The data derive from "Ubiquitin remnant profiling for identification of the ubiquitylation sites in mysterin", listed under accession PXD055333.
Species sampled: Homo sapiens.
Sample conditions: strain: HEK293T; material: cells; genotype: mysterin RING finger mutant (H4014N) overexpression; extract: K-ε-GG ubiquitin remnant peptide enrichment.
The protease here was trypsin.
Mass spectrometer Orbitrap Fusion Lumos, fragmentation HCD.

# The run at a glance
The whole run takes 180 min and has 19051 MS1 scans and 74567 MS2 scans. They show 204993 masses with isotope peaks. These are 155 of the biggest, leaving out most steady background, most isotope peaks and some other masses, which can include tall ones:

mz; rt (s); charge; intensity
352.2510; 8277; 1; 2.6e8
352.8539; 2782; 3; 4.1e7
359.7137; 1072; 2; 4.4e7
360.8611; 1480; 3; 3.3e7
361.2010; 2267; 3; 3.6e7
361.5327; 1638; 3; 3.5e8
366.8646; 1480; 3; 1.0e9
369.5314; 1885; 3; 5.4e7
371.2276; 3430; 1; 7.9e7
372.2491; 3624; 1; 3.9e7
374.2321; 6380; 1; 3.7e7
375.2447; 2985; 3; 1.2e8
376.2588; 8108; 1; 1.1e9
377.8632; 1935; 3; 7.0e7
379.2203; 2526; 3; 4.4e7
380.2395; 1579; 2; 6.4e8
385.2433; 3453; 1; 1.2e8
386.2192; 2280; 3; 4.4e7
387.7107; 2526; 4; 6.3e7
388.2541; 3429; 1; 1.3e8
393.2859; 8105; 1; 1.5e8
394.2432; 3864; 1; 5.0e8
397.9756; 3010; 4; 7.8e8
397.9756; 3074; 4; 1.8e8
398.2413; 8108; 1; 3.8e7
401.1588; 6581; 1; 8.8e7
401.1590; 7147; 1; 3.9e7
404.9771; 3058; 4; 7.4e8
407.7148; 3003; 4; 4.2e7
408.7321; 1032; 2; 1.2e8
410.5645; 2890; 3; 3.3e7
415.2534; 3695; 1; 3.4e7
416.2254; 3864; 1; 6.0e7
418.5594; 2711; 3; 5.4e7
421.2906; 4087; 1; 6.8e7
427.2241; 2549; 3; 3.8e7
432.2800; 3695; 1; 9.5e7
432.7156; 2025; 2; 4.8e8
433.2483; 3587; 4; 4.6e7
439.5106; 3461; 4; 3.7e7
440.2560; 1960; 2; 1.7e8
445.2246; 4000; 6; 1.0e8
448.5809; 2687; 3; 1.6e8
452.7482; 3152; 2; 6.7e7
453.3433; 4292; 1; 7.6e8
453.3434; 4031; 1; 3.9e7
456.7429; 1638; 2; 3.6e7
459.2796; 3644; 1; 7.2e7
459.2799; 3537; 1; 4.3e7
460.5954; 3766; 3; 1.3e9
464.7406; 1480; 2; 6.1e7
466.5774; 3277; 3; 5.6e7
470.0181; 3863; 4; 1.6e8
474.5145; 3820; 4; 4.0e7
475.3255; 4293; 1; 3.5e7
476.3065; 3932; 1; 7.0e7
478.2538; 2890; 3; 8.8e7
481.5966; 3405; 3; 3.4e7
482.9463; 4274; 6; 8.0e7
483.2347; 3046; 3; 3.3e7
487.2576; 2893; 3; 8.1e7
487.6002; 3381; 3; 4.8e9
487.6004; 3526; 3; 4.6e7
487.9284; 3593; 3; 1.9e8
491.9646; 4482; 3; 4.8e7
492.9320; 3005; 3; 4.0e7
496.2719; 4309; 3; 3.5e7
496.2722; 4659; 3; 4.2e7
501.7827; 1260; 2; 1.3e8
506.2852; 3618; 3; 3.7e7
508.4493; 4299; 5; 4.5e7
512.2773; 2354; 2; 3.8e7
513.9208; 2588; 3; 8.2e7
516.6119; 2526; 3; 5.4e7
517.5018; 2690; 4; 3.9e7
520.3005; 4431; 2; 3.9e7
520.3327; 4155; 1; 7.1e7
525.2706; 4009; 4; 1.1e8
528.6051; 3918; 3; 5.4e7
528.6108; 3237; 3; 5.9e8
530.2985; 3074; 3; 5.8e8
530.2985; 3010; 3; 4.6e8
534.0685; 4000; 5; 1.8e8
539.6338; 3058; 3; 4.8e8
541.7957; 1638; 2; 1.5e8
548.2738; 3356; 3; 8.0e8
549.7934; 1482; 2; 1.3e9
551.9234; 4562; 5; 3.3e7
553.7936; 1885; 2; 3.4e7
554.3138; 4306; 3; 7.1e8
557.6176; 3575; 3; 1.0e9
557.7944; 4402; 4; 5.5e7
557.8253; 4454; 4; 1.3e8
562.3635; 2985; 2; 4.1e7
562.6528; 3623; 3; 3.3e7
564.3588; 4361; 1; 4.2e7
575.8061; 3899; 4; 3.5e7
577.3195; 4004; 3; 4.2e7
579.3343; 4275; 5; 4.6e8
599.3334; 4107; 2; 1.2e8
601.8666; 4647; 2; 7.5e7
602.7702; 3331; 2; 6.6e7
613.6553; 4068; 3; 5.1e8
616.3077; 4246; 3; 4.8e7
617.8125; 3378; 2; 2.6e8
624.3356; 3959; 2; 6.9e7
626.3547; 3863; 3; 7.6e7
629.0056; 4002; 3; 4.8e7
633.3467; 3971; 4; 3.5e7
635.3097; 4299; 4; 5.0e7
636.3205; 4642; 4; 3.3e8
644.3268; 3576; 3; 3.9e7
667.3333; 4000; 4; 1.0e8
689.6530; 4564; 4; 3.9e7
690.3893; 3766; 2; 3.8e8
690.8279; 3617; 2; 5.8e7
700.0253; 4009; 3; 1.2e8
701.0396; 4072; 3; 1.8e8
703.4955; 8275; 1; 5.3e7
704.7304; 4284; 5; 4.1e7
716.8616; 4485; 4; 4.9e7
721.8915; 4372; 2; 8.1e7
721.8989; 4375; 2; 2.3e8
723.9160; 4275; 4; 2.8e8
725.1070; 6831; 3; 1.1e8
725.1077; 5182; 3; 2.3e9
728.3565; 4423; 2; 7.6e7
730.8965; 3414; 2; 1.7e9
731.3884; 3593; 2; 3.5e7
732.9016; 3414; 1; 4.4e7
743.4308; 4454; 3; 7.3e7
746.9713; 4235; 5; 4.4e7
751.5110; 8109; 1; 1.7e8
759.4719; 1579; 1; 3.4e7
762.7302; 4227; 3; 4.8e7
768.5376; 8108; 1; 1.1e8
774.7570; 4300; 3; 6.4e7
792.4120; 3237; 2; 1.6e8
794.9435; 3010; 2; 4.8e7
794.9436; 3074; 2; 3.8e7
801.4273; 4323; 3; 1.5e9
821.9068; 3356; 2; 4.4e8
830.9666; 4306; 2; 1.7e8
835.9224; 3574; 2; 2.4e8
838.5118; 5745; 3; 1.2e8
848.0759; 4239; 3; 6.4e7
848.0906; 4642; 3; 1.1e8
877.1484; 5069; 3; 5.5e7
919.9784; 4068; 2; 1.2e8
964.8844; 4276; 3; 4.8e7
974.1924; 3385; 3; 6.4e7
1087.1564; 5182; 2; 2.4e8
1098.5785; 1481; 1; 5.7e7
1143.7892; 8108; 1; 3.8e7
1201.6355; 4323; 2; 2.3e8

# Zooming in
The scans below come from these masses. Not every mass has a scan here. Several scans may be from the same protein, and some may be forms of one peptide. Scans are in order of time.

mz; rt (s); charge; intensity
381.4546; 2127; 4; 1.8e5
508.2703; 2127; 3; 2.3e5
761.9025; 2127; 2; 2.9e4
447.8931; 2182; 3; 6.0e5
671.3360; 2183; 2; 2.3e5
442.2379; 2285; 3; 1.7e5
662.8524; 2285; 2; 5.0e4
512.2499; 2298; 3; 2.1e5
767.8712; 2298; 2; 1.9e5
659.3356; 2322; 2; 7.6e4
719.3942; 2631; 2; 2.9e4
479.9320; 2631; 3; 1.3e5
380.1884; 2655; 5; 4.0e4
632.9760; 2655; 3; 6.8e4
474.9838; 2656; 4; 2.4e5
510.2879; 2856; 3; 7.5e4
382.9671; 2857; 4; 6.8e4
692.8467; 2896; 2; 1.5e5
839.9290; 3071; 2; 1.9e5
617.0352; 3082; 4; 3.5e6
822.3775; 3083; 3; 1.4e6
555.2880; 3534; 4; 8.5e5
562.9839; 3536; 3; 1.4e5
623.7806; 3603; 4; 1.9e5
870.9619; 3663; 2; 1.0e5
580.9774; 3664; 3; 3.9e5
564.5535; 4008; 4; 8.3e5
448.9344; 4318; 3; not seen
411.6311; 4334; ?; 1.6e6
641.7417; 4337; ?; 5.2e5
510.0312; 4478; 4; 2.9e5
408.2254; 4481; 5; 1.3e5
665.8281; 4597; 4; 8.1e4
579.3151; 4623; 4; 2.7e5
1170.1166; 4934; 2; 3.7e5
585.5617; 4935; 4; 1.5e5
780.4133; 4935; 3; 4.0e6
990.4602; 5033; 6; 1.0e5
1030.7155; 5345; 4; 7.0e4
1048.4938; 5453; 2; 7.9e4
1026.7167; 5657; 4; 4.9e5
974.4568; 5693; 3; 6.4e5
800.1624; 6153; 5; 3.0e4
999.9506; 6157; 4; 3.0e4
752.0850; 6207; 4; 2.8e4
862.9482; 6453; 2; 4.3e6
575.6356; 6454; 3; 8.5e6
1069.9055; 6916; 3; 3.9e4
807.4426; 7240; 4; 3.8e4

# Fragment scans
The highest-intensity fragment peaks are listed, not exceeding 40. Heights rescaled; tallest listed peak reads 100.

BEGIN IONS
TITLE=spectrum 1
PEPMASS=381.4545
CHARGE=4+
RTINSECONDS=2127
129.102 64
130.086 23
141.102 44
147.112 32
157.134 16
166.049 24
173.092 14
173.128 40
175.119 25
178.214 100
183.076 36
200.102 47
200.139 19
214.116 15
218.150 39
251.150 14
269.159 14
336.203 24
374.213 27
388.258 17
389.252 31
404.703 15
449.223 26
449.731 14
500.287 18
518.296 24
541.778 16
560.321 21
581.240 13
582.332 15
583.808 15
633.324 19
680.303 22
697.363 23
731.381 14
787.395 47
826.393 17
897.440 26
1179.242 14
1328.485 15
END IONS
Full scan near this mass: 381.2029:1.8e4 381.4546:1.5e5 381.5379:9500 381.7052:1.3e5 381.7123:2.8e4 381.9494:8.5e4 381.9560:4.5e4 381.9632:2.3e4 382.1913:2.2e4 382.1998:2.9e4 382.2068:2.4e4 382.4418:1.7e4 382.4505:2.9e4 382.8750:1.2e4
Fragment annotation: 147.112 [y1+ +K]; 218.150 [y2+ +A]; 388.258 [y4+ +AV]; 582.332 [y6+ +GH]; 697.363 [y7+ +D]; 826.393 [y8+ +E]; 897.440 [y9+ +A]; 449.223 [y9++]; 200.102 [b2+ +AQ]; 129.102 [y1-H2O+]; 130.086 [y1-NH3+]; 200.139 [y2-H2O+]; 404.703 [y8-H2O++]; 183.076 [b2-NH3+]
Ranked matches:
* AQLAK(gg)AEDGHAVAK 99%
Protein: Lamin-B2 (LMNB2, Q03252)

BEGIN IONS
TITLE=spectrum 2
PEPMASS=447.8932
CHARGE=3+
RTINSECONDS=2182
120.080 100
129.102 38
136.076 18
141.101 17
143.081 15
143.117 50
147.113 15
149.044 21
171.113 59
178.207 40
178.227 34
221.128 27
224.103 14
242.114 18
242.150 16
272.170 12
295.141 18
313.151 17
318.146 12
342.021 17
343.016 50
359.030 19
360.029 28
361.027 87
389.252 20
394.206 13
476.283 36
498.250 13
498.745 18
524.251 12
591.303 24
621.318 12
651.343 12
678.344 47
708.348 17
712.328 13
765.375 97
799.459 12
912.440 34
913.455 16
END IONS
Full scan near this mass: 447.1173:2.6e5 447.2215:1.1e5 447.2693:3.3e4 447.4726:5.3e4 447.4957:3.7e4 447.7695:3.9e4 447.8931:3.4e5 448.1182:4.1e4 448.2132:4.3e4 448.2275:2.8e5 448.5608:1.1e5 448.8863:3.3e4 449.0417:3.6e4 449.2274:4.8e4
Fragment annotation: 147.113 [y1+ +K]; 389.252 [y2+ +K(gg)]; 476.283 [y3+ +S]; 591.303 [y4+ +D]; 678.344 [y5+ +S]; 765.375 [y6+ +S]; 912.440 [y7+ +F]; 171.113 [b2+ +VA]; 242.150 [b3+ +A]; 129.102 [y1-H2O+]; 498.250 [y8-H2O++]; 143.117 [a2+]; 143.081 [internal AA]; 120.080 [imm F]
Ranked matches:
* VAASTFSSDSK(gg)K 99%
Protein: U3 small nucleolar RNA-associated protein 18 homolog (UTP18, Q9Y5J1)

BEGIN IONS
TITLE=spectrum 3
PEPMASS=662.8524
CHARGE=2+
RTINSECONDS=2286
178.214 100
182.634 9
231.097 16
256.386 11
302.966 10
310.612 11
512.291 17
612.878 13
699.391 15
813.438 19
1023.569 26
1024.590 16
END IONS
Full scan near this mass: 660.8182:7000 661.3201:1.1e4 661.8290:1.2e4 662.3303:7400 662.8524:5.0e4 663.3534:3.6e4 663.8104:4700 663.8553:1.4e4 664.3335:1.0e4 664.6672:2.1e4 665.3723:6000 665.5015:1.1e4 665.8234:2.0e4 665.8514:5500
Fragment annotation: 699.391 [y5+]; 813.438 [y6+ +N]; 1023.569 [y8+ +PL]; 512.291 [y8++]; 231.097 [b2+ +TE]
Ranked matches:
* TEAPLNPK(gg)ANR 90%
Protein: Actin, cytoplasmic 2 (ACTG1, P63261) (or a close relative)

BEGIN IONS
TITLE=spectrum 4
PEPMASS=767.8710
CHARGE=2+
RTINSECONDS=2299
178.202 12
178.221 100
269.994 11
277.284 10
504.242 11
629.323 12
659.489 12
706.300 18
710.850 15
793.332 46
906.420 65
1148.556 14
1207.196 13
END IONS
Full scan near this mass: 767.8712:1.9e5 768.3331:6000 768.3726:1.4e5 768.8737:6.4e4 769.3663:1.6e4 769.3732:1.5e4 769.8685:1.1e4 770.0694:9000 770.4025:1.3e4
Fragment annotation: 504.242 [y4+]; 706.300 [y6+ +SD]; 793.332 [y7+ +S]; 906.420 [y8+ +L]; 1148.556 [y9+ +K(gg)]; 629.323 [b5+]
Ranked matches:
* LDSAK(gg)LSSDQNDK 90%
Protein: Lamin-B2 (LMNB2, Q03252)

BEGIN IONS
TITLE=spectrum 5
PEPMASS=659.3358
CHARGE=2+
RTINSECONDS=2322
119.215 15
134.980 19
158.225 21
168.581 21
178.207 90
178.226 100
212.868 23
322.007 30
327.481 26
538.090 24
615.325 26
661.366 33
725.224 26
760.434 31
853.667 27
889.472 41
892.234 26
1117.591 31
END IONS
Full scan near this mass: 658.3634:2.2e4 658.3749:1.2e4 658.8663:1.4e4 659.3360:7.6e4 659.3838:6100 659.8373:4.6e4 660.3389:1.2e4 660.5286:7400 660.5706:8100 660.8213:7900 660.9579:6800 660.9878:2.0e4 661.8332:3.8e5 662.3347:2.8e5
Fragment annotation: 661.366 [y5+]; 760.434 [y6+ +V]; 889.472 [y7+ +E]; 1117.591 [y9+ +LD]
Ranked matches:
* AELDEVNK(gg)SAK 70%
* AELDEVNKSAK(gg) 15%
Protein: Lamin-B2 (LMNB2, Q03252)

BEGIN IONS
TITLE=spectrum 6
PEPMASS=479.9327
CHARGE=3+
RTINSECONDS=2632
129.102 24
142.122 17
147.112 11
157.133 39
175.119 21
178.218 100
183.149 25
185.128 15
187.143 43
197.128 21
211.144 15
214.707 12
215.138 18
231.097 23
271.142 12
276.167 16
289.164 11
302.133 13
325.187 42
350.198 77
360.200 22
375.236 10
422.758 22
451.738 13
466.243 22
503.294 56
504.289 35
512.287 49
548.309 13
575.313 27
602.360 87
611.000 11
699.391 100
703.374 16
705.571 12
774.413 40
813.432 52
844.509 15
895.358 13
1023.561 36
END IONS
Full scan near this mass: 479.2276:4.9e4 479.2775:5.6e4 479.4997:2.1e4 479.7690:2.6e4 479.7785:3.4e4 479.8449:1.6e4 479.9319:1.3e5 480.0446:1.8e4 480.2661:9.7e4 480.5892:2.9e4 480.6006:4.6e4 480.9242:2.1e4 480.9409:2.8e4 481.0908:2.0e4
Against scan 3, the neutral mass is about 113.09 Da heavier. Shared peaks include scan 3's y5+, y6+, y8+ and y8++.
Fragment annotation: 175.119 [y1+ +R]; 289.164 [y2+ +N]; 360.200 [y3+ +A]; 699.391 [y5+ +PK(gg)]; 350.198 [y5++]; 813.432 [y6+ +N]; 1023.561 [y8+ +PL]; 512.287 [y8++]; 215.138 [b2+ +LT]; 575.313 [b10++]; 197.128 [b2-H2O+]; 187.143 [a2+]; 302.133 [internal TEA]; 325.187 [internal PLN]
Ranked matches:
* LTEAPLNPK(gg)ANR 99%
Protein: Actin, cytoplasmic 2 (ACTG1, P63261) (or a close relative)

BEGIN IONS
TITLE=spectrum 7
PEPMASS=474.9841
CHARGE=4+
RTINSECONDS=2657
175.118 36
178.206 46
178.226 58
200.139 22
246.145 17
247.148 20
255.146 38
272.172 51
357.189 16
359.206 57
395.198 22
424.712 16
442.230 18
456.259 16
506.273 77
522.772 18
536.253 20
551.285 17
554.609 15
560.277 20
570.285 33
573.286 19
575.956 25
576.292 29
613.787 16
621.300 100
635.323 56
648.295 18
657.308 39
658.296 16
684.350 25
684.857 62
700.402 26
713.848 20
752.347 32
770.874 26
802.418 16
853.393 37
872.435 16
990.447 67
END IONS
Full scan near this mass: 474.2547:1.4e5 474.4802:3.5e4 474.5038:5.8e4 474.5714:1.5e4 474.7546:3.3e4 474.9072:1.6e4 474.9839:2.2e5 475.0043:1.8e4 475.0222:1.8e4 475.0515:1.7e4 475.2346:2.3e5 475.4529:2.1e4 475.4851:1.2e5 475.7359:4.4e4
Fragment annotation: 175.118 [y1+ +R]; 272.172 [y2+ +P]; 359.206 [y3+ +S]; 506.273 [y4+ +F]; 621.300 [y5+ +D]; 752.347 [y6+ +M]; 853.393 [y7+ +T]; 990.447 [y8+ +H]; 613.787 [y10++ +HV]; 657.308 [y11++ +S]; 713.848 [y12++ +I]; 770.874 [y13++ +N]; 357.189 [b2+ +NK(gg)]; 522.772 [b8++]; 255.146 [y2-NH3+]; 536.253 [y9-H2O++]; 648.295 [y11-H2O++]
Ranked matches:
* NK(gg)NISHVHTMDFSPR 99%
Protein: U3 small nucleolar RNA-associated protein 18 homolog (UTP18, Q9Y5J1)

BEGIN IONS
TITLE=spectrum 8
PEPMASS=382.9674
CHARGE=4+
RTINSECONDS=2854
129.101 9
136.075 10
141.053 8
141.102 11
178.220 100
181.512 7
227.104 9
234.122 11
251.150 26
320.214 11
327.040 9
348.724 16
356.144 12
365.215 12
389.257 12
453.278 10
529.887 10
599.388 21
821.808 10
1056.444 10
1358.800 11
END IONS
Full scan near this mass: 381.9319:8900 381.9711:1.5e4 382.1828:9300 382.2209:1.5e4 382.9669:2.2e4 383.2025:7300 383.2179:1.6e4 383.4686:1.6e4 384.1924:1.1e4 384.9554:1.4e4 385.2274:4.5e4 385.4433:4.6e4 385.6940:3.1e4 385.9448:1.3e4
Fragment annotation: 389.257 [y2+ +K(gg)K]; 599.388 [y4+ +PL]; 348.724 [y5++ +P]; 251.150 [b2+ +LH]; 129.101 [y1-H2O+]; 320.214 [a3+]; 356.144 [internal PEE]; 365.215 [internal GPPL]
Ranked matches:
* LHPEELGGPPLK(gg)K 85%
Protein: NGFI-A-binding protein 2 (NAB2, Q15742)

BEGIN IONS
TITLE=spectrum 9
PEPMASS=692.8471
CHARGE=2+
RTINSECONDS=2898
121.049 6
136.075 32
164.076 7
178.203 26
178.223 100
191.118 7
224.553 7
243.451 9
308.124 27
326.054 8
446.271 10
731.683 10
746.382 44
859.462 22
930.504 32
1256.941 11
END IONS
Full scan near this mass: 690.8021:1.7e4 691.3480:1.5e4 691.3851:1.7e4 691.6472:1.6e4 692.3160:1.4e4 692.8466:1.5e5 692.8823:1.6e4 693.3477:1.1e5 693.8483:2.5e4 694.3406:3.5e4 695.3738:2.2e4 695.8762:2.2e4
Fragment annotation: 446.271 [y3+ +K(gg)GK]; 746.382 [y6+ +GNE]; 859.462 [y7+ +L]; 930.504 [y8+ +A]; 308.124 [b3+ +SGY]; 136.075 [imm Y]
Ranked matches:
* SGYFALGNEK(gg)GK 80%
* SGYFALGNEKGK(gg) 10%
Protein: U3 small nucleolar RNA-associated protein 18 homolog (UTP18, Q9Y5J1)

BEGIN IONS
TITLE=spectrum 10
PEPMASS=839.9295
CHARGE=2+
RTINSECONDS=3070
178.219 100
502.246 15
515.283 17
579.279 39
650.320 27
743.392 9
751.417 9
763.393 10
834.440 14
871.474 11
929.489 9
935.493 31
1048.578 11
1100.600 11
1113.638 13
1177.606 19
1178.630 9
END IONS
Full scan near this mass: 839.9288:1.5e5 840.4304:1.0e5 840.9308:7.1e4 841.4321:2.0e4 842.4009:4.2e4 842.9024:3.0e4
Fragment annotation: 579.279 [y5+]; 650.320 [y6+ +A]; 763.393 [y7+ +L]; 834.440 [y8+ +A]; 935.493 [y9+ +T]; 1048.578 [y10+ +I]; 1177.606 [y11+ +E]; 502.246 [b3+ +MQK(gg)]; 515.283 [b8++]
Ranked matches:
* MQK(gg)EITALAPSTM(ox)K 99%
Protein: Actin, cytoplasmic 2 (ACTG1, P63261) (or a close relative)

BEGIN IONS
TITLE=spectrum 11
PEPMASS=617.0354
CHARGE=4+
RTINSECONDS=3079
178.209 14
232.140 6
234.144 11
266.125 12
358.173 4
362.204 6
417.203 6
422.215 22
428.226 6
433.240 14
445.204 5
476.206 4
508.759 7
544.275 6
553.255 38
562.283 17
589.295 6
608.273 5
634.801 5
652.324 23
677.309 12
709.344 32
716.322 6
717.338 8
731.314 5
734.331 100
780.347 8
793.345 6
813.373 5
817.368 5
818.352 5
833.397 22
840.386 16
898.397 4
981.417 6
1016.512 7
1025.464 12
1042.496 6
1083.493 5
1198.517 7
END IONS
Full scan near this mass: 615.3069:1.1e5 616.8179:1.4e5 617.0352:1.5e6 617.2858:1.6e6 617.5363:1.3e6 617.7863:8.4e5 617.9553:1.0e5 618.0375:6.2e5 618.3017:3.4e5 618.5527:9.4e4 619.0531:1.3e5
Fragment annotation: 234.144 [y2+ +SK]; 362.204 [y3+ +Q]; 433.240 [y4+ +A]; 562.283 [y5+ +E]; 677.309 [y6+ +D]; 734.331 [y7+ +G]; 833.397 [y8+ +V]; 417.203 [y8++]; 1083.493 [y10+ +SY]; 1198.517 [y11+ +D]; 813.373 [y14++ +GQK(gg)]; 266.125 [b2+ +HQ]; 422.215 [b4+ +GV]; 553.255 [b5+ +M]; 652.324 [b6+ +V]; 709.344 [b7+ +G]; 840.386 [b8+ +M]; 1025.464 [b10+ +GQ]; 544.275 [y5-H2O+]; 716.322 [y7-H2O+]; 898.397 [y16-H2O++]; 358.173 [internal K(gg)D]; 428.226 [internal GQK(gg)]; 445.204 [internal K(gg)DS]
Ranked matches:
* HQGVMVGMGQK(gg)DSYVGDEAQSK 99%
Protein: Actin, cytoplasmic 2 (ACTG1, P63261) (or a close relative)

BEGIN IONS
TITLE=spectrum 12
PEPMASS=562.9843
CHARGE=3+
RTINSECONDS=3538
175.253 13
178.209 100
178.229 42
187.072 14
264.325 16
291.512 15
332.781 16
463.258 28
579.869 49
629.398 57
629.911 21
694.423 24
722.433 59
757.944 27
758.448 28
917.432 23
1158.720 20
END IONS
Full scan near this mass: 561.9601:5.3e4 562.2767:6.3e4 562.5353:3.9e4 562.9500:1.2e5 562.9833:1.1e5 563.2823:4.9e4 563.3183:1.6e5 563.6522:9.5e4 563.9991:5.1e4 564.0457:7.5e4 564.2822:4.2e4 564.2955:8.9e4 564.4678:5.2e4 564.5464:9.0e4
Fragment annotation: 1158.720 [y9+]; 579.869 [y9++]; 629.398 [y10++ +V]; 722.433 [y12++ +GE]; 757.944 [y13++ +A]; 758.448 [y13++ M+1]
Ranked matches:
* GDAGEVTSLLKLNK(gg)K 40%
* GDAGEVTSLLKLNKK(gg) 25%
* GDAGEVTSLLK(gg)LNKK 25%
Protein: NGFI-A-binding protein 2 (NAB2, Q15742)

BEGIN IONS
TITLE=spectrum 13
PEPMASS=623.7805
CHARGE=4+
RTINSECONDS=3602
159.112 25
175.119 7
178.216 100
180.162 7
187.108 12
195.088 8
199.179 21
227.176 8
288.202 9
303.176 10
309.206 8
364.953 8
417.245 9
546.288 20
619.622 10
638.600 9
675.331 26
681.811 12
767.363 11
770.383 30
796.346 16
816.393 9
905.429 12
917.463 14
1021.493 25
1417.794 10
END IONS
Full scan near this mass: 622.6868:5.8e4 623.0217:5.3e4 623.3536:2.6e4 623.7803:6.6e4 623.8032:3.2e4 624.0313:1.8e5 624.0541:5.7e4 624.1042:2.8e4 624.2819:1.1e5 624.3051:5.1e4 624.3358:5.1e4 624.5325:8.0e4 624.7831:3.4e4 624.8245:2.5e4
Fragment annotation: 175.119 [y1+ +R]; 288.202 [y2+ +I]; 417.245 [y3+ +E]; 546.288 [y4+ +E]; 675.331 [y5+ +E]; 917.463 [y6+ +K(gg)]; 796.346 [y12++]; 187.108 [b2+ +SV]; 770.383 [b7+]; 159.112 [a2+]
Ranked matches:
* SVGHIFEMDDNDSQK(gg)EEEIR 90%
Protein: NGFI-A-binding protein 2 (NAB2, Q15742)

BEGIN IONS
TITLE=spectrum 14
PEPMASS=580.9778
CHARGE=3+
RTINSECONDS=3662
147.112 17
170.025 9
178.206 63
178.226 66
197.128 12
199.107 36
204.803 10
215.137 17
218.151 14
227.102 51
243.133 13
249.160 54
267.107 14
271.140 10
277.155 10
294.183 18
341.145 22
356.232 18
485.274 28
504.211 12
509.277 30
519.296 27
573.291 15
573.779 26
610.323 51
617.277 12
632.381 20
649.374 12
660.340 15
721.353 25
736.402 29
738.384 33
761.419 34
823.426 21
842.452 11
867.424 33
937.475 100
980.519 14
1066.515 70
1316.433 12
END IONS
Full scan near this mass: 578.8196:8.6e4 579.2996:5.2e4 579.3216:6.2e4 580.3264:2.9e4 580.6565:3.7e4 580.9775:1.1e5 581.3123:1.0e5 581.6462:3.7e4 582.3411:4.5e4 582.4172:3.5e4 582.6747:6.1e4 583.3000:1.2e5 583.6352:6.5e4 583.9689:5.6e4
Fragment annotation: 147.112 [y1+ +K]; 218.151 [y2+ +A]; 509.277 [y4+ +YQ]; 610.323 [y5+ +T]; 738.384 [y6+ +Q]; 867.424 [y7+ +E]; 980.519 [y8+ +L]; 277.155 [b2+ +LY]; 519.296 [b3+ +K(gg)]; 632.381 [b4+ +L]; 761.419 [b5+ +E]; 721.353 [y6-NH3+]; 249.160 [a2+]; 485.274 [internal K(gg)LE]
Ranked matches:
* LYK(gg)LELEQTYQAK 99%
Protein: Lamin-B2 (LMNB2, Q03252)

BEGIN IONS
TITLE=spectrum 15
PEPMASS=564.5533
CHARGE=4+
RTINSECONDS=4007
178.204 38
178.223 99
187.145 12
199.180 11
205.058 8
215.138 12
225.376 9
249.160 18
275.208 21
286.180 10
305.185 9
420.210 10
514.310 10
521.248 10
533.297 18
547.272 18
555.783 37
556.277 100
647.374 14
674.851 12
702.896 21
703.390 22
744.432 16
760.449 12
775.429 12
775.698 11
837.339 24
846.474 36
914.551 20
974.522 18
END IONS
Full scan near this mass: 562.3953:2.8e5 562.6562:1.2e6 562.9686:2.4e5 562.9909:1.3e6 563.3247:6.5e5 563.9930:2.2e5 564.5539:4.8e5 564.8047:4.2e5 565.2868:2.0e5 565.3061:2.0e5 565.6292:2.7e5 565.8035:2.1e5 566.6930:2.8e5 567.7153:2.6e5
Fragment annotation: 305.185 [y3+ +SAK]; 420.210 [y4+ +D]; 533.297 [y5+ +L]; 775.429 [y6+ +K(gg)]; 846.474 [y7+ +A]; 974.522 [y8+ +Q]; 647.374 [b5+]; 760.449 [b6+ +L]; 674.851 [y11-H2O++]; 249.160 [a2+]
Ranked matches:
* LYKLELEQTYQAK(gg)LDSAK 90%
Protein: Lamin-B2 (LMNB2, Q03252)

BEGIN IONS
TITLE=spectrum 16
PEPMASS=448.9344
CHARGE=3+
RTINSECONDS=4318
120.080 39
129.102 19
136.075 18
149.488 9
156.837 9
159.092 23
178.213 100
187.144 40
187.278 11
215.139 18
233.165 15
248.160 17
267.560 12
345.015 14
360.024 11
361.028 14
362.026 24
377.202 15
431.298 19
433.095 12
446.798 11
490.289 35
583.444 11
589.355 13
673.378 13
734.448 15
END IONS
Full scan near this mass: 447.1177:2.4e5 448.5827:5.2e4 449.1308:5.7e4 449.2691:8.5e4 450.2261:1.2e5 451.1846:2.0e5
Fragment annotation: 248.160 [y2+ +TK]; 377.202 [y3+ +E]; 490.289 [y4+ +L]; 589.355 [y5+ +V]; 215.139 [b2+ +TI]; 129.102 [y1-H2O+]; 187.144 [a2+]; 159.092 [imm W]
Ranked matches:
* TIK(gg)LWVLETK 99%
Protein: WD repeat-containing protein 43 (WDR43, Q15061)

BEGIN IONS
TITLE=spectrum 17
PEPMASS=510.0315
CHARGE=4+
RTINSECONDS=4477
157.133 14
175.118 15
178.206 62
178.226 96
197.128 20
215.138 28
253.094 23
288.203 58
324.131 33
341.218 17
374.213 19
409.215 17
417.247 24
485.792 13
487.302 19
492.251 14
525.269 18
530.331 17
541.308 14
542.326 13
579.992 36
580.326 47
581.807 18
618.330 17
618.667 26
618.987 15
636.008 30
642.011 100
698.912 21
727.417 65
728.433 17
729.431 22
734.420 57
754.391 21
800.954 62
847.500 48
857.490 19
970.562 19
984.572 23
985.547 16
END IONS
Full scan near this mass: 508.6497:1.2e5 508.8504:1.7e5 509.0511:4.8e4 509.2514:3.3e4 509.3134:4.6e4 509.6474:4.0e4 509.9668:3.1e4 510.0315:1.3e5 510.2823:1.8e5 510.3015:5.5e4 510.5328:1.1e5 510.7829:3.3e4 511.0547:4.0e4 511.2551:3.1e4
Fragment annotation: 175.118 [y1+ +R]; 288.203 [y2+ +I]; 417.247 [y3+ +E]; 530.331 [y4+ +I]; 734.420 [y6+ +GF]; 847.500 [y7+ +L]; 984.572 [y8+ +H]; 698.912 [y11++ +GK(gg)L]; 727.417 [y12++ +G]; 800.954 [y13++ +F]; 579.992 [y14+++ +H]; 618.330 [y15+++ +D]; 642.011 [y16+++ +A]; 754.391 [b13++]; 157.133 [a2+]; 253.094 [internal DH]; 324.131 [internal ADH]; 580.326 [y14+++ M+1]; 618.667 [y15+++ M+1]
Ranked matches:
* LADHFGGK(gg)LHLGFIEIR 99%
Protein: Putative RNA-binding protein Luc7-like 2 (LUC7L2, Q9Y383)

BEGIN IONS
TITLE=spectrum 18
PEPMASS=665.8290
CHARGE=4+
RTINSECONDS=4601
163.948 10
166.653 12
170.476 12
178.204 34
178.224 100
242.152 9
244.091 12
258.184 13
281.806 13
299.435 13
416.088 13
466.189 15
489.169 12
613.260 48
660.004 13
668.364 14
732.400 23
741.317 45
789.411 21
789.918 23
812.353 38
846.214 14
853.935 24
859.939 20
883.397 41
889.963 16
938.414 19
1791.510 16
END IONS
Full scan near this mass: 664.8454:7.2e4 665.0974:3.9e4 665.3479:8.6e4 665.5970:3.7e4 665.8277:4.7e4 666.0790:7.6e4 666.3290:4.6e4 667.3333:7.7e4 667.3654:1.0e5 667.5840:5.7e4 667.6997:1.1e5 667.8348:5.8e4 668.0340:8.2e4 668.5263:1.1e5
Fragment annotation: 466.189 [y3+ +C(cam)MR]; 613.260 [y4+ +F]; 741.317 [y5+ +Q]; 812.353 [y6+ +A]; 883.397 [y7+ +A]; 732.400 [b12++]; 789.411 [b13++ +N]; 853.935 [b14++ +E]; 789.918 [b13++ M+1]
Ranked matches:
* EGK(gg)QLSLHELTINEAAAQFC(cam)MR 90%
Protein: NGFI-A-binding protein 2 (NAB2, Q15742)

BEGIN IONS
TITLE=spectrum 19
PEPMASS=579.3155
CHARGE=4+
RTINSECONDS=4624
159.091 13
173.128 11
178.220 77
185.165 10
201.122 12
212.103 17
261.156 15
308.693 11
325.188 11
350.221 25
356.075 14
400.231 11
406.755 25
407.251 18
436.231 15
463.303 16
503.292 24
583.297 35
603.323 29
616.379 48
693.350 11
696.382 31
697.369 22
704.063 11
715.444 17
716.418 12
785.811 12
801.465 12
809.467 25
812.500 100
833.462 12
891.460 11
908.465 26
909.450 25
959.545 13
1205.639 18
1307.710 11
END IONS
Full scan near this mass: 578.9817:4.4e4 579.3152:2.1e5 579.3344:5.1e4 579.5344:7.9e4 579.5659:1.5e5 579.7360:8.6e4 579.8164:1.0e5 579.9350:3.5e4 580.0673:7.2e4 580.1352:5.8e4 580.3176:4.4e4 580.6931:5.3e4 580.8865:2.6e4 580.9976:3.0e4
Fragment annotation: 261.156 [y2+ +NK]; 503.292 [y3+ +K(gg)]; 616.379 [y4+ +I]; 308.693 [y4++]; 715.444 [y5+ +V]; 812.500 [y6+ +P]; 406.755 [y6++]; 1307.710 [y10+]; 350.221 [b3+ +LVH]; 463.303 [b4+ +L]; 908.465 [b8+]; 185.165 [a2+]; 173.128 [internal TV-CO]; 201.122 [internal TV]
Ranked matches:
* LVHLPSC(cam)TVFSNFPVIK(gg)NK 99%
Protein: U3 small nucleolar RNA-associated protein 18 homolog (UTP18, Q9Y5J1)

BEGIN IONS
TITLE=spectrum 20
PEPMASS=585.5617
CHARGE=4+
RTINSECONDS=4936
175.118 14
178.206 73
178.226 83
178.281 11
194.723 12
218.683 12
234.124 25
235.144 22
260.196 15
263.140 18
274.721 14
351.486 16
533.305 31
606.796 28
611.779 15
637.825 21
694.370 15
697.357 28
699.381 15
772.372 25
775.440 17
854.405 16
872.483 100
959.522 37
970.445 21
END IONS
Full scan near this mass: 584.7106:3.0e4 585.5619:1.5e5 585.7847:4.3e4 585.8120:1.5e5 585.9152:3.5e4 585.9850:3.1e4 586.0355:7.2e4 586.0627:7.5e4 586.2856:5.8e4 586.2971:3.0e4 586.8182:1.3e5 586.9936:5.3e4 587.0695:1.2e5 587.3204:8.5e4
Fragment annotation: 260.196 [y2+ +IK]; 775.440 [y6+]; 872.483 [y7+ +P]; 959.522 [y8+ +S]; 637.825 [y12++]; 694.370 [y13++ +L]; 263.140 [b2+ +YV]; 697.357 [b6+]; 235.144 [a2+]
Ranked matches:
* YVASYLLAALGGNSSPSAK(gg)DIK 90%
Protein: Large ribosomal subunit protein P2 (RPLP2, P05387)

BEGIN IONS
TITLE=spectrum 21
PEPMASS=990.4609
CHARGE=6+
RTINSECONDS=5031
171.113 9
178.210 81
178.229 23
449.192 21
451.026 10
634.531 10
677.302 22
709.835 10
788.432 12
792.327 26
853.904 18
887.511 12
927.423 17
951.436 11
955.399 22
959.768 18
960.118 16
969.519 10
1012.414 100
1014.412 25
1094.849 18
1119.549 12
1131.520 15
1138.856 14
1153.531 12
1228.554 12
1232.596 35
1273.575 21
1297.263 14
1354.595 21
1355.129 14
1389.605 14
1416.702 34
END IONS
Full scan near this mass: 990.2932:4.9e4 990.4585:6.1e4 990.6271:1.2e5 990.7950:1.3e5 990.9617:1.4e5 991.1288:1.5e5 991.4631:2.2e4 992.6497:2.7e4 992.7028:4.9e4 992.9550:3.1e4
Fragment annotation: no ion series assigned
Ranked matches: unknown

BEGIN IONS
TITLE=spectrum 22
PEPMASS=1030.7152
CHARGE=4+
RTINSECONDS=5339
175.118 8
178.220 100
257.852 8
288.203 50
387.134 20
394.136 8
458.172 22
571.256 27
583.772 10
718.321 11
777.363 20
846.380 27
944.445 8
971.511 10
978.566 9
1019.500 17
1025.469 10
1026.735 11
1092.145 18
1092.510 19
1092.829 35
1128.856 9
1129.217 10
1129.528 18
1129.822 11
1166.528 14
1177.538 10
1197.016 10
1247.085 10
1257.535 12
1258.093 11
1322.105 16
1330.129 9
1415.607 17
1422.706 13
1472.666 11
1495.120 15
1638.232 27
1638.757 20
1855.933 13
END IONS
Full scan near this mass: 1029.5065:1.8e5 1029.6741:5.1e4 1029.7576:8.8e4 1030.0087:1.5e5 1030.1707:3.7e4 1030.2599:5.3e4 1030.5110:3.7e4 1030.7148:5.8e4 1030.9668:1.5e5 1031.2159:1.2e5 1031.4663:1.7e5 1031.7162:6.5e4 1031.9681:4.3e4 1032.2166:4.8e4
Fragment annotation: 175.118 [y1+ +R]; 288.203 [y2+ +I]; 777.363 [y6+]; 1019.500 [y7+ +K(gg)]; 1166.528 [y8+ +M(ox)]; 583.772 [y8++]; 1415.607 [y23++]; 1092.145 [y27+++]; 387.134 [b3+ +C(cam)PE]; 458.172 [b4+ +A]; 571.256 [b5+ +L]; 718.321 [b6+ +F]; 846.380 [b7+ +Q]; 1177.538 [b10+ +PSF]
Ranked matches:
* C(cam)PEALFQPSFLGMESC(cam)GIHETTFNSIM(ox)K(gg)C(cam)DVDIR 90%
Protein: Actin, cytoplasmic 2 (ACTG1, P63261) (or a close relative)

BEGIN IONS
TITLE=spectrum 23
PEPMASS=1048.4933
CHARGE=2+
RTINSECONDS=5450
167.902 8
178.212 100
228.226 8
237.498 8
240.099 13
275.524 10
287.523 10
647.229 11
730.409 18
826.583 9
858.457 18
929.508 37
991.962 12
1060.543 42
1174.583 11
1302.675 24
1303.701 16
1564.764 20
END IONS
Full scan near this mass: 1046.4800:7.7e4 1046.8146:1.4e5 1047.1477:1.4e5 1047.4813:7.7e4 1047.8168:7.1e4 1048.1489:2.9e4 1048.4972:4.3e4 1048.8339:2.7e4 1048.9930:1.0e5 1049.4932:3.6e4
Fragment annotation: 730.409 [y6+]; 858.457 [y7+ +Q]; 929.508 [y8+ +A]; 1060.543 [y9+ +M]; 1302.675 [y10+ +K(gg)]; 1564.764 [y12+ +DF]; 240.099 [b2+ +(pyro)-QQ]; 647.229 [b5+ +EYD]
Ranked matches:
* (pyro)-QQEYDFK(gg)MAQALEELR 99%
Protein: Lamin-B2 (LMNB2, Q03252)

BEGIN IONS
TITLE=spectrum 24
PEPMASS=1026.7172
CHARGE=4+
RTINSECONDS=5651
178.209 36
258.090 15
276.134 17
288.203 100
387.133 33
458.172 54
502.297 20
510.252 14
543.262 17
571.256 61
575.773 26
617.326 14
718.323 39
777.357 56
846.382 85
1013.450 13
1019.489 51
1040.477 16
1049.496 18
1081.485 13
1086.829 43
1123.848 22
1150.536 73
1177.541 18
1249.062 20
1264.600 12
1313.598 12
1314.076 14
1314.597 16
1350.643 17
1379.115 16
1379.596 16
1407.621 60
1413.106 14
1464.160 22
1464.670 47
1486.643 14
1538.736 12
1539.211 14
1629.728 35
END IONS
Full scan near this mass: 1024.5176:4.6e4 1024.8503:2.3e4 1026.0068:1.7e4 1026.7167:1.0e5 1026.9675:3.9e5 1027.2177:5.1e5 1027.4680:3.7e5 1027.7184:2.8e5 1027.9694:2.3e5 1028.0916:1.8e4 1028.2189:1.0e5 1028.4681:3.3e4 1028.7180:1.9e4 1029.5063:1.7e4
Relative to scan 22, this peptide measures about 15.99 Da lighter. Shared peaks include scan 22's b4+, b5+, b6+, b7+, b10+, y2+, y6+ and y7+. Shifted by that mass, divided by the ion's charge: that scan's y8+ to 1150.536, y8++ to 575.773, y23++ to 1407.621, y27+++ to 1086.829.
Fragment annotation: 288.203 [y2+ +IR]; 502.297 [y4+ +VD]; 617.326 [y5+ +D]; 777.357 [y6+ +C(cam)]; 1019.489 [y7+ +K(gg)]; 510.252 [y7++]; 1150.536 [y8+ +M]; 575.773 [y8++]; 1350.643 [y10+ +SI]; 1040.477 [y16++]; 1249.062 [y20++]; 1313.598 [y21++ +E]; 1379.115 [y22++ +M]; 1407.621 [y23++ +G]; 1464.160 [y24++ +L]; 1629.728 [y27++ +PSF]; 1086.829 [y27+++]; 258.090 [b2+ +C(cam)P]; 387.133 [b3+ +E]; 458.172 [b4+ +A]; 571.256 [b5+ +L]; 718.323 [b6+ +F]; 846.382 [b7+ +Q]; 1177.541 [b10+ +PSF]; 1081.485 [b19++]; 1013.450 [b9-NH3+]; 543.262 [a5+]; 276.134 [internal FQ]; 1464.670 [y24++ M+1]
Ranked matches:
* C(cam)PEALFQPSFLGMESC(cam)GIHETTFNSIMK(gg)C(cam)DVDIR 98%
Protein: Actin, cytoplasmic 2 (ACTG1, P63261) (or a close relative)

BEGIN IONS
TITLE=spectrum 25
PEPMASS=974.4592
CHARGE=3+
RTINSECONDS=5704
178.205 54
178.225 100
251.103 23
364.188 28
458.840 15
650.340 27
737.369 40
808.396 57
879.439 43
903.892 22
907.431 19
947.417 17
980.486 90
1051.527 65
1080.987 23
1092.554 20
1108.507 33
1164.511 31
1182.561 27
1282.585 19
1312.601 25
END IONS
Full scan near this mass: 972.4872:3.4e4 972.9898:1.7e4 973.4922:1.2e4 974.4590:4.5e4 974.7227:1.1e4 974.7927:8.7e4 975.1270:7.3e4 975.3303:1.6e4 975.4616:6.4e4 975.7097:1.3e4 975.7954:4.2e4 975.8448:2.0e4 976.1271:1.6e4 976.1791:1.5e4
Fragment annotation: 650.340 [y6+]; 737.369 [y7+ +S]; 808.396 [y8+ +A]; 879.439 [y9+ +A]; 980.486 [y10+ +T]; 1051.527 [y11+ +A]; 1182.561 [y12+ +M]; 907.431 [b6+]
Ranked matches:
* EK(gg)LC(cam)YVALDFEQEMATAASSSSLEK 90%
Protein: Actin, cytoplasmic 2 (ACTG1, P63261) (or a close relative)

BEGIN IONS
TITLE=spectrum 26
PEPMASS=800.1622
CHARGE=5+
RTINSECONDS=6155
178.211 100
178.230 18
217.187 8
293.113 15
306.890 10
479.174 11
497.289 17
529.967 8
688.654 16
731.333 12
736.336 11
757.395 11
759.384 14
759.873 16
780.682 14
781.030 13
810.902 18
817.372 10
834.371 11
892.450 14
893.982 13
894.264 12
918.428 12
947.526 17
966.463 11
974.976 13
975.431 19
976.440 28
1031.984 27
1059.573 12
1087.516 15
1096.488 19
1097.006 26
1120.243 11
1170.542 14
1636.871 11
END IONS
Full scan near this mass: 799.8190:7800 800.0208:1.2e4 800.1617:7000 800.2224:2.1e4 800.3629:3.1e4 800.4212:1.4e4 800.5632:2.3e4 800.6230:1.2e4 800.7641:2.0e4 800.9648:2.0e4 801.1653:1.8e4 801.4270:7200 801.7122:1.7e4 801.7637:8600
Fragment annotation: 975.431 [y16++]; 1031.984 [y17++ +L]; 1096.488 [y18++ +E]; 731.333 [y18+++]; 479.174 [b4+]
Ranked matches:
* ADYEIASK(gg)EQDFFFELDAMDHLQSFIADC(cam)DRR 60%
Protein: Putative RNA-binding protein Luc7-like 2 (LUC7L2, Q9Y383), if the peptide is right

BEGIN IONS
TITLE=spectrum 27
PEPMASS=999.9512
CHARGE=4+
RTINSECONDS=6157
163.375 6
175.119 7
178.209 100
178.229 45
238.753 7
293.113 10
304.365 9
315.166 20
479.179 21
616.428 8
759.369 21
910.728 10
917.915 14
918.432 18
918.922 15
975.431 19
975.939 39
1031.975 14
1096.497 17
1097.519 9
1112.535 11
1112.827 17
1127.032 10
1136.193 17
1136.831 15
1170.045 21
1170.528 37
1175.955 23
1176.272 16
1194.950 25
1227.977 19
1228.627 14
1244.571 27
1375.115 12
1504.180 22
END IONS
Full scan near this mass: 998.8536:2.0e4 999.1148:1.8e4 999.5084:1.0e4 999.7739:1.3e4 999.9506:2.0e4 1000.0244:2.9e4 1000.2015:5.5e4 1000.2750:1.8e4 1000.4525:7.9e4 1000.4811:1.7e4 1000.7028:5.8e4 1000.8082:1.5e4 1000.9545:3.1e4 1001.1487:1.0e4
Fragment annotation: 175.119 [y1+ +R]; 759.369 [y12++]; 917.915 [y15++ +AMD]; 975.431 [y16++ +D]; 1031.975 [y17++ +L]; 1096.497 [y18++ +E]; 1170.045 [y19++ +F]; 479.179 [b4+]; 910.728 [b22+++]; 975.939 [y16++ M+1]
Ranked matches:
* ADYEIASK(gg)EQDFFFELDAMDHLQSFIADC(cam)DRR 90%
Protein: Putative RNA-binding protein Luc7-like 2 (LUC7L2, Q9Y383)

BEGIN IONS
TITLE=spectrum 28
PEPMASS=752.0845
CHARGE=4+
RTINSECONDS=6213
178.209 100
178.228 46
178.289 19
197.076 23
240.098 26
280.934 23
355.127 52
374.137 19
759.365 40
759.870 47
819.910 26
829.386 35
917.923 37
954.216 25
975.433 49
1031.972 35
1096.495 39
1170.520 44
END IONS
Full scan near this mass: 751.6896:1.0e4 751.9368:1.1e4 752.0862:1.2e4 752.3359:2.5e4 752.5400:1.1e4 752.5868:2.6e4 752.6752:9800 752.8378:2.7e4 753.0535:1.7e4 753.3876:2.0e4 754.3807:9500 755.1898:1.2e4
Compared with scan 27, this peptide measures about 991.47 Da lighter. Recurring here: that scan's y12++, y15++, y16++, y17++ and y18++.
Fragment annotation: 759.365 [y12++]; 917.923 [y15++ +AMD]; 975.433 [y16++ +D]; 1031.972 [y17++ +L]; 1096.495 [y18++ +E]; 829.386 [y20+++ +FF]; 240.098 [b2-H2O+]; 355.127 [b3-H2O+]; 759.870 [y12++ M+1]
Ranked matches:
* EQDFFFELDAMDHLQSFIADC(cam)DRR 90%
Protein: Putative RNA-binding protein Luc7-like 2 (LUC7L2, Q9Y383)

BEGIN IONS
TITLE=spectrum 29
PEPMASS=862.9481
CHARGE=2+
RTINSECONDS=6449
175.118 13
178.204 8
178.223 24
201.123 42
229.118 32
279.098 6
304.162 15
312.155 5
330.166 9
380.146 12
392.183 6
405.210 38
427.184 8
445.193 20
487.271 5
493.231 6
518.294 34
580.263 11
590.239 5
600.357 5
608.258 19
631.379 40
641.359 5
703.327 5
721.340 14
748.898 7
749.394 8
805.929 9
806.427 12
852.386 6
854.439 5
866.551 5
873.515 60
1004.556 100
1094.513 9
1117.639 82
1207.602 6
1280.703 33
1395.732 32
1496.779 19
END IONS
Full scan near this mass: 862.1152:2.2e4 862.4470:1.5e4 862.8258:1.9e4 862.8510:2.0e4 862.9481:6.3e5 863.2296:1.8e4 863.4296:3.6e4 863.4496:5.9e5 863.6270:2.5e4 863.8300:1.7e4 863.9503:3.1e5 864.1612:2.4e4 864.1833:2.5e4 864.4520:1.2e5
Fragment annotation: 175.118 [y1+ +R]; 304.162 [y2+ +E]; 405.210 [y3+ +T]; 518.294 [y4+ +L]; 631.379 [y5+ +I]; 873.515 [y6+ +K(gg)]; 1004.556 [y7+ +M]; 1117.639 [y8+ +L]; 1280.703 [y9+ +Y]; 1395.732 [y10+ +D]; 1496.779 [y11+ +T]; 748.898 [y11++]; 229.118 [b2+ +DL]; 330.166 [b3+ +T]; 445.193 [b4+ +D]; 608.258 [b5+ +Y]; 721.340 [b6+ +L]; 852.386 [b7+ +M]; 1094.513 [b8+ +K(gg)]; 1207.602 [b9+ +I]; 312.155 [b3-H2O+]; 427.184 [b4-H2O+]; 703.327 [b6-H2O+]; 201.123 [a2+]; 580.263 [a5+]; 854.439 [precursor-NH3++]; 279.098 [internal DY]; 380.146 [internal TDY]; 392.183 [internal DYL]; 487.271 [internal LMK(gg)]; 493.231 [internal LTDY]; 600.357 [internal LMK(gg)I]; 749.394 [y11++ M+1]
Ranked matches:
* DLTDYLMK(gg)ILTER 99%
Protein: Actin, cytoplasmic 2 (ACTG1, P63261) (or a close relative)

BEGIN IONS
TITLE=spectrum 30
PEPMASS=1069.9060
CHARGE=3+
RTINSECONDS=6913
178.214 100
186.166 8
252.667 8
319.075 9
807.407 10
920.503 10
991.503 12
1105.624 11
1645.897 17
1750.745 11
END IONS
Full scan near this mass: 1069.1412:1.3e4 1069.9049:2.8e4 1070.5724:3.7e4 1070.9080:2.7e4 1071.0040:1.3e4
Fragment annotation: 807.407 [y6+]; 920.503 [y7+ +I]; 1645.897 [y14+]
Ranked matches:
* AIMNLVTGVTSLTFNPTTEILAIASEK(gg)MK 55%
* AIMNLVTGVTSLTFNPTTEILAIASEKMK(gg) 5%
Protein: U3 small nucleolar RNA-associated protein 18 homolog (UTP18, Q9Y5J1), if the peptide is right

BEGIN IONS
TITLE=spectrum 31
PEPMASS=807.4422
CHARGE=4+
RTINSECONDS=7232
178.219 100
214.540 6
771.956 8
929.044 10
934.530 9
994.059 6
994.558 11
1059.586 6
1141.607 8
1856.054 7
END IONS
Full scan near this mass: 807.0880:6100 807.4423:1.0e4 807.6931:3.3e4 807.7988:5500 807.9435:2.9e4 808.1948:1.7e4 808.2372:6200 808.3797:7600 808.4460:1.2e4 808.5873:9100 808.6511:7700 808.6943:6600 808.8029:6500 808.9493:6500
Fragment annotation: 771.956 [y13++]; 1856.054 [y15+ +K(gg)A]; 994.059 [y16++ +M]; 1059.586 [y17++ +M]; 934.530 [y23+++]; 994.558 [y16++ M+1]
Ranked matches:
* TPVQPNPIVYMMK(gg)AFDLIVDRPVTLVR 60%
Protein: NADH dehydrogenase [ubiquinone] 1 beta subcomplex subunit 10 (NDUFB10, O96000), if the peptide is right

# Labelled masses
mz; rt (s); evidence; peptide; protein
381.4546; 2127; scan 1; AQLAK(gg)AEDGHAVAK; LMNB2
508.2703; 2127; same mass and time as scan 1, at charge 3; AQLAK(gg)AEDGHAVAK; LMNB2
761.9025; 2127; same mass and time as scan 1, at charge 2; AQLAK(gg)AEDGHAVAK; LMNB2
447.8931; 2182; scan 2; VAASTFSSDSK(gg)K; UTP18
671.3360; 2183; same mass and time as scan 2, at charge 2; VAASTFSSDSK(gg)K; UTP18
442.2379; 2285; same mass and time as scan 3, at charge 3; TEAPLNPK(gg)ANR; ACTG1 (or a close relative)
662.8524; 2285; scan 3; TEAPLNPK(gg)ANR; ACTG1 (or a close relative)
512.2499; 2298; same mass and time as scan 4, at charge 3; LDSAK(gg)LSSDQNDK; LMNB2
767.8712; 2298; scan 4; LDSAK(gg)LSSDQNDK; LMNB2
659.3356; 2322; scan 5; AELDEVNK(gg)SAK (site uncertain); LMNB2
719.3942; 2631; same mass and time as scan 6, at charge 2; LTEAPLNPK(gg)ANR; ACTG1 (or a close relative)
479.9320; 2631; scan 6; LTEAPLNPK(gg)ANR; ACTG1 (or a close relative)
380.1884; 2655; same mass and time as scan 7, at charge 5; NK(gg)NISHVHTMDFSPR; UTP18
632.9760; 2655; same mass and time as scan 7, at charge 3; NK(gg)NISHVHTMDFSPR; UTP18
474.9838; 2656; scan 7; NK(gg)NISHVHTMDFSPR; UTP18
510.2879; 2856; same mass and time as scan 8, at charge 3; LHPEELGGPPLK(gg)K; NAB2
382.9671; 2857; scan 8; LHPEELGGPPLK(gg)K; NAB2
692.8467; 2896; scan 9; SGYFALGNEK(gg)GK (site uncertain); UTP18
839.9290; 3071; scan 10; MQK(gg)EITALAPSTM(ox)K; ACTG1 (or a close relative)
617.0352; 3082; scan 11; HQGVMVGMGQK(gg)DSYVGDEAQSK; ACTG1 (or a close relative)
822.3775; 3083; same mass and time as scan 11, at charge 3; HQGVMVGMGQK(gg)DSYVGDEAQSK; ACTG1 (or a close relative)
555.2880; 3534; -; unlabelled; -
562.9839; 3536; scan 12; GDAGEVTSLLKLNK(gg)K (site uncertain); NAB2
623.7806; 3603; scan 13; SVGHIFEMDDNDSQK(gg)EEEIR; NAB2
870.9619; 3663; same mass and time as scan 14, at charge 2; LYK(gg)LELEQTYQAK; LMNB2
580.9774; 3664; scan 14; LYK(gg)LELEQTYQAK; LMNB2
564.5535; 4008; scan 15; LYKLELEQTYQAK(gg)LDSAK; LMNB2
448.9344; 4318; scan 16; TIK(gg)LWVLETK; WDR43
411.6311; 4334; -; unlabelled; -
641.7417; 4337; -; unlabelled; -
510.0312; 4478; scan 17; LADHFGGK(gg)LHLGFIEIR; LUC7L2
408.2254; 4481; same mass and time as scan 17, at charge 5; LADHFGGK(gg)LHLGFIEIR; LUC7L2
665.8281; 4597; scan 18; EGK(gg)QLSLHELTINEAAAQFC(cam)MR; NAB2
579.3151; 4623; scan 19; LVHLPSC(cam)TVFSNFPVIK(gg)NK; UTP18
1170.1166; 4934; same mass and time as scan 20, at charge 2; YVASYLLAALGGNSSPSAK(gg)DIK; RPLP2
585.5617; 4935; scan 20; YVASYLLAALGGNSSPSAK(gg)DIK; RPLP2
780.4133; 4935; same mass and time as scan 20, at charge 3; YVASYLLAALGGNSSPSAK(gg)DIK; RPLP2
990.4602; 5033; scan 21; unlabelled; -
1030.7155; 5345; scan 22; C(cam)PEALFQPSFLGMESC(cam)GIHETTFNSIM(ox)K(gg)C(cam)DVDIR; ACTG1 (or a close relative)
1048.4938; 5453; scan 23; (pyro)-QQEYDFK(gg)MAQALEELR; LMNB2
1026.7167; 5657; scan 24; C(cam)PEALFQPSFLGMESC(cam)GIHETTFNSIMK(gg)C(cam)DVDIR; ACTG1 (or a close relative)
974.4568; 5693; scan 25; EK(gg)LC(cam)YVALDFEQEMATAASSSSLEK; ACTG1 (or a close relative)
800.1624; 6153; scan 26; ADYEIASK(gg)EQDFFFELDAMDHLQSFIADC(cam)DRR (uncertain); LUC7L2, if the peptide is right
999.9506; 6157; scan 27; ADYEIASK(gg)EQDFFFELDAMDHLQSFIADC(cam)DRR; LUC7L2
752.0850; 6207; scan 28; EQDFFFELDAMDHLQSFIADC(cam)DRR; LUC7L2
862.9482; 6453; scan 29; DLTDYLMK(gg)ILTER; ACTG1 (or a close relative)
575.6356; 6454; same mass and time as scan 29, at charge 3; DLTDYLMK(gg)ILTER; ACTG1 (or a close relative)
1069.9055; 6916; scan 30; AIMNLVTGVTSLTFNPTTEILAIASEK(gg)MK (uncertain); UTP18, if the peptide is right
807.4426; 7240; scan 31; TPVQPNPIVYMMK(gg)AFDLIVDRPVTLVR (uncertain); NDUFB10, if the peptide is right

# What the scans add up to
- Scans 1, 4, 5, 14, 15 and 23: 6 peptides of Lamin-B2 (LMNB2, Q03252). These scans cover residues 126-136, 182-195, 249-264 and 273-298 of its 620 residues.
- Scans 2, 7, 9 and 19: 4 peptides of U3 small nucleolar RNA-associated protein 18 homolog (UTP18, Q9Y5J1). These scans cover residues 385-396 and 501-544 of its 556 residues. Scan 30 may belong here too.
- Scans 3, 6, 10, 11, 22, 24, 25 and 29: 7 peptides of Actin, cytoplasmic 2 (ACTG1, P63261). These scans cover residues 40-61, 105-116, 184-196, 214-238, 257-290 and 313-326 of its 375 residues. Each could also come from a close relative.
- Scans 8, 12, 13 and 18: 4 peptides of NGFI-A-binding protein 2 (NAB2, Q15742). These scans cover residues 259-273, 277-296, 311-332 and 365-377 of its 525 residues.
- Scans 17, 27 and 28: 3 peptides of Putative RNA-binding protein Luc7-like 2 (LUC7L2, Q9Y383). These scans cover residues 69-100 and 206-222 of its 392 residues. Scan 26 may belong here too.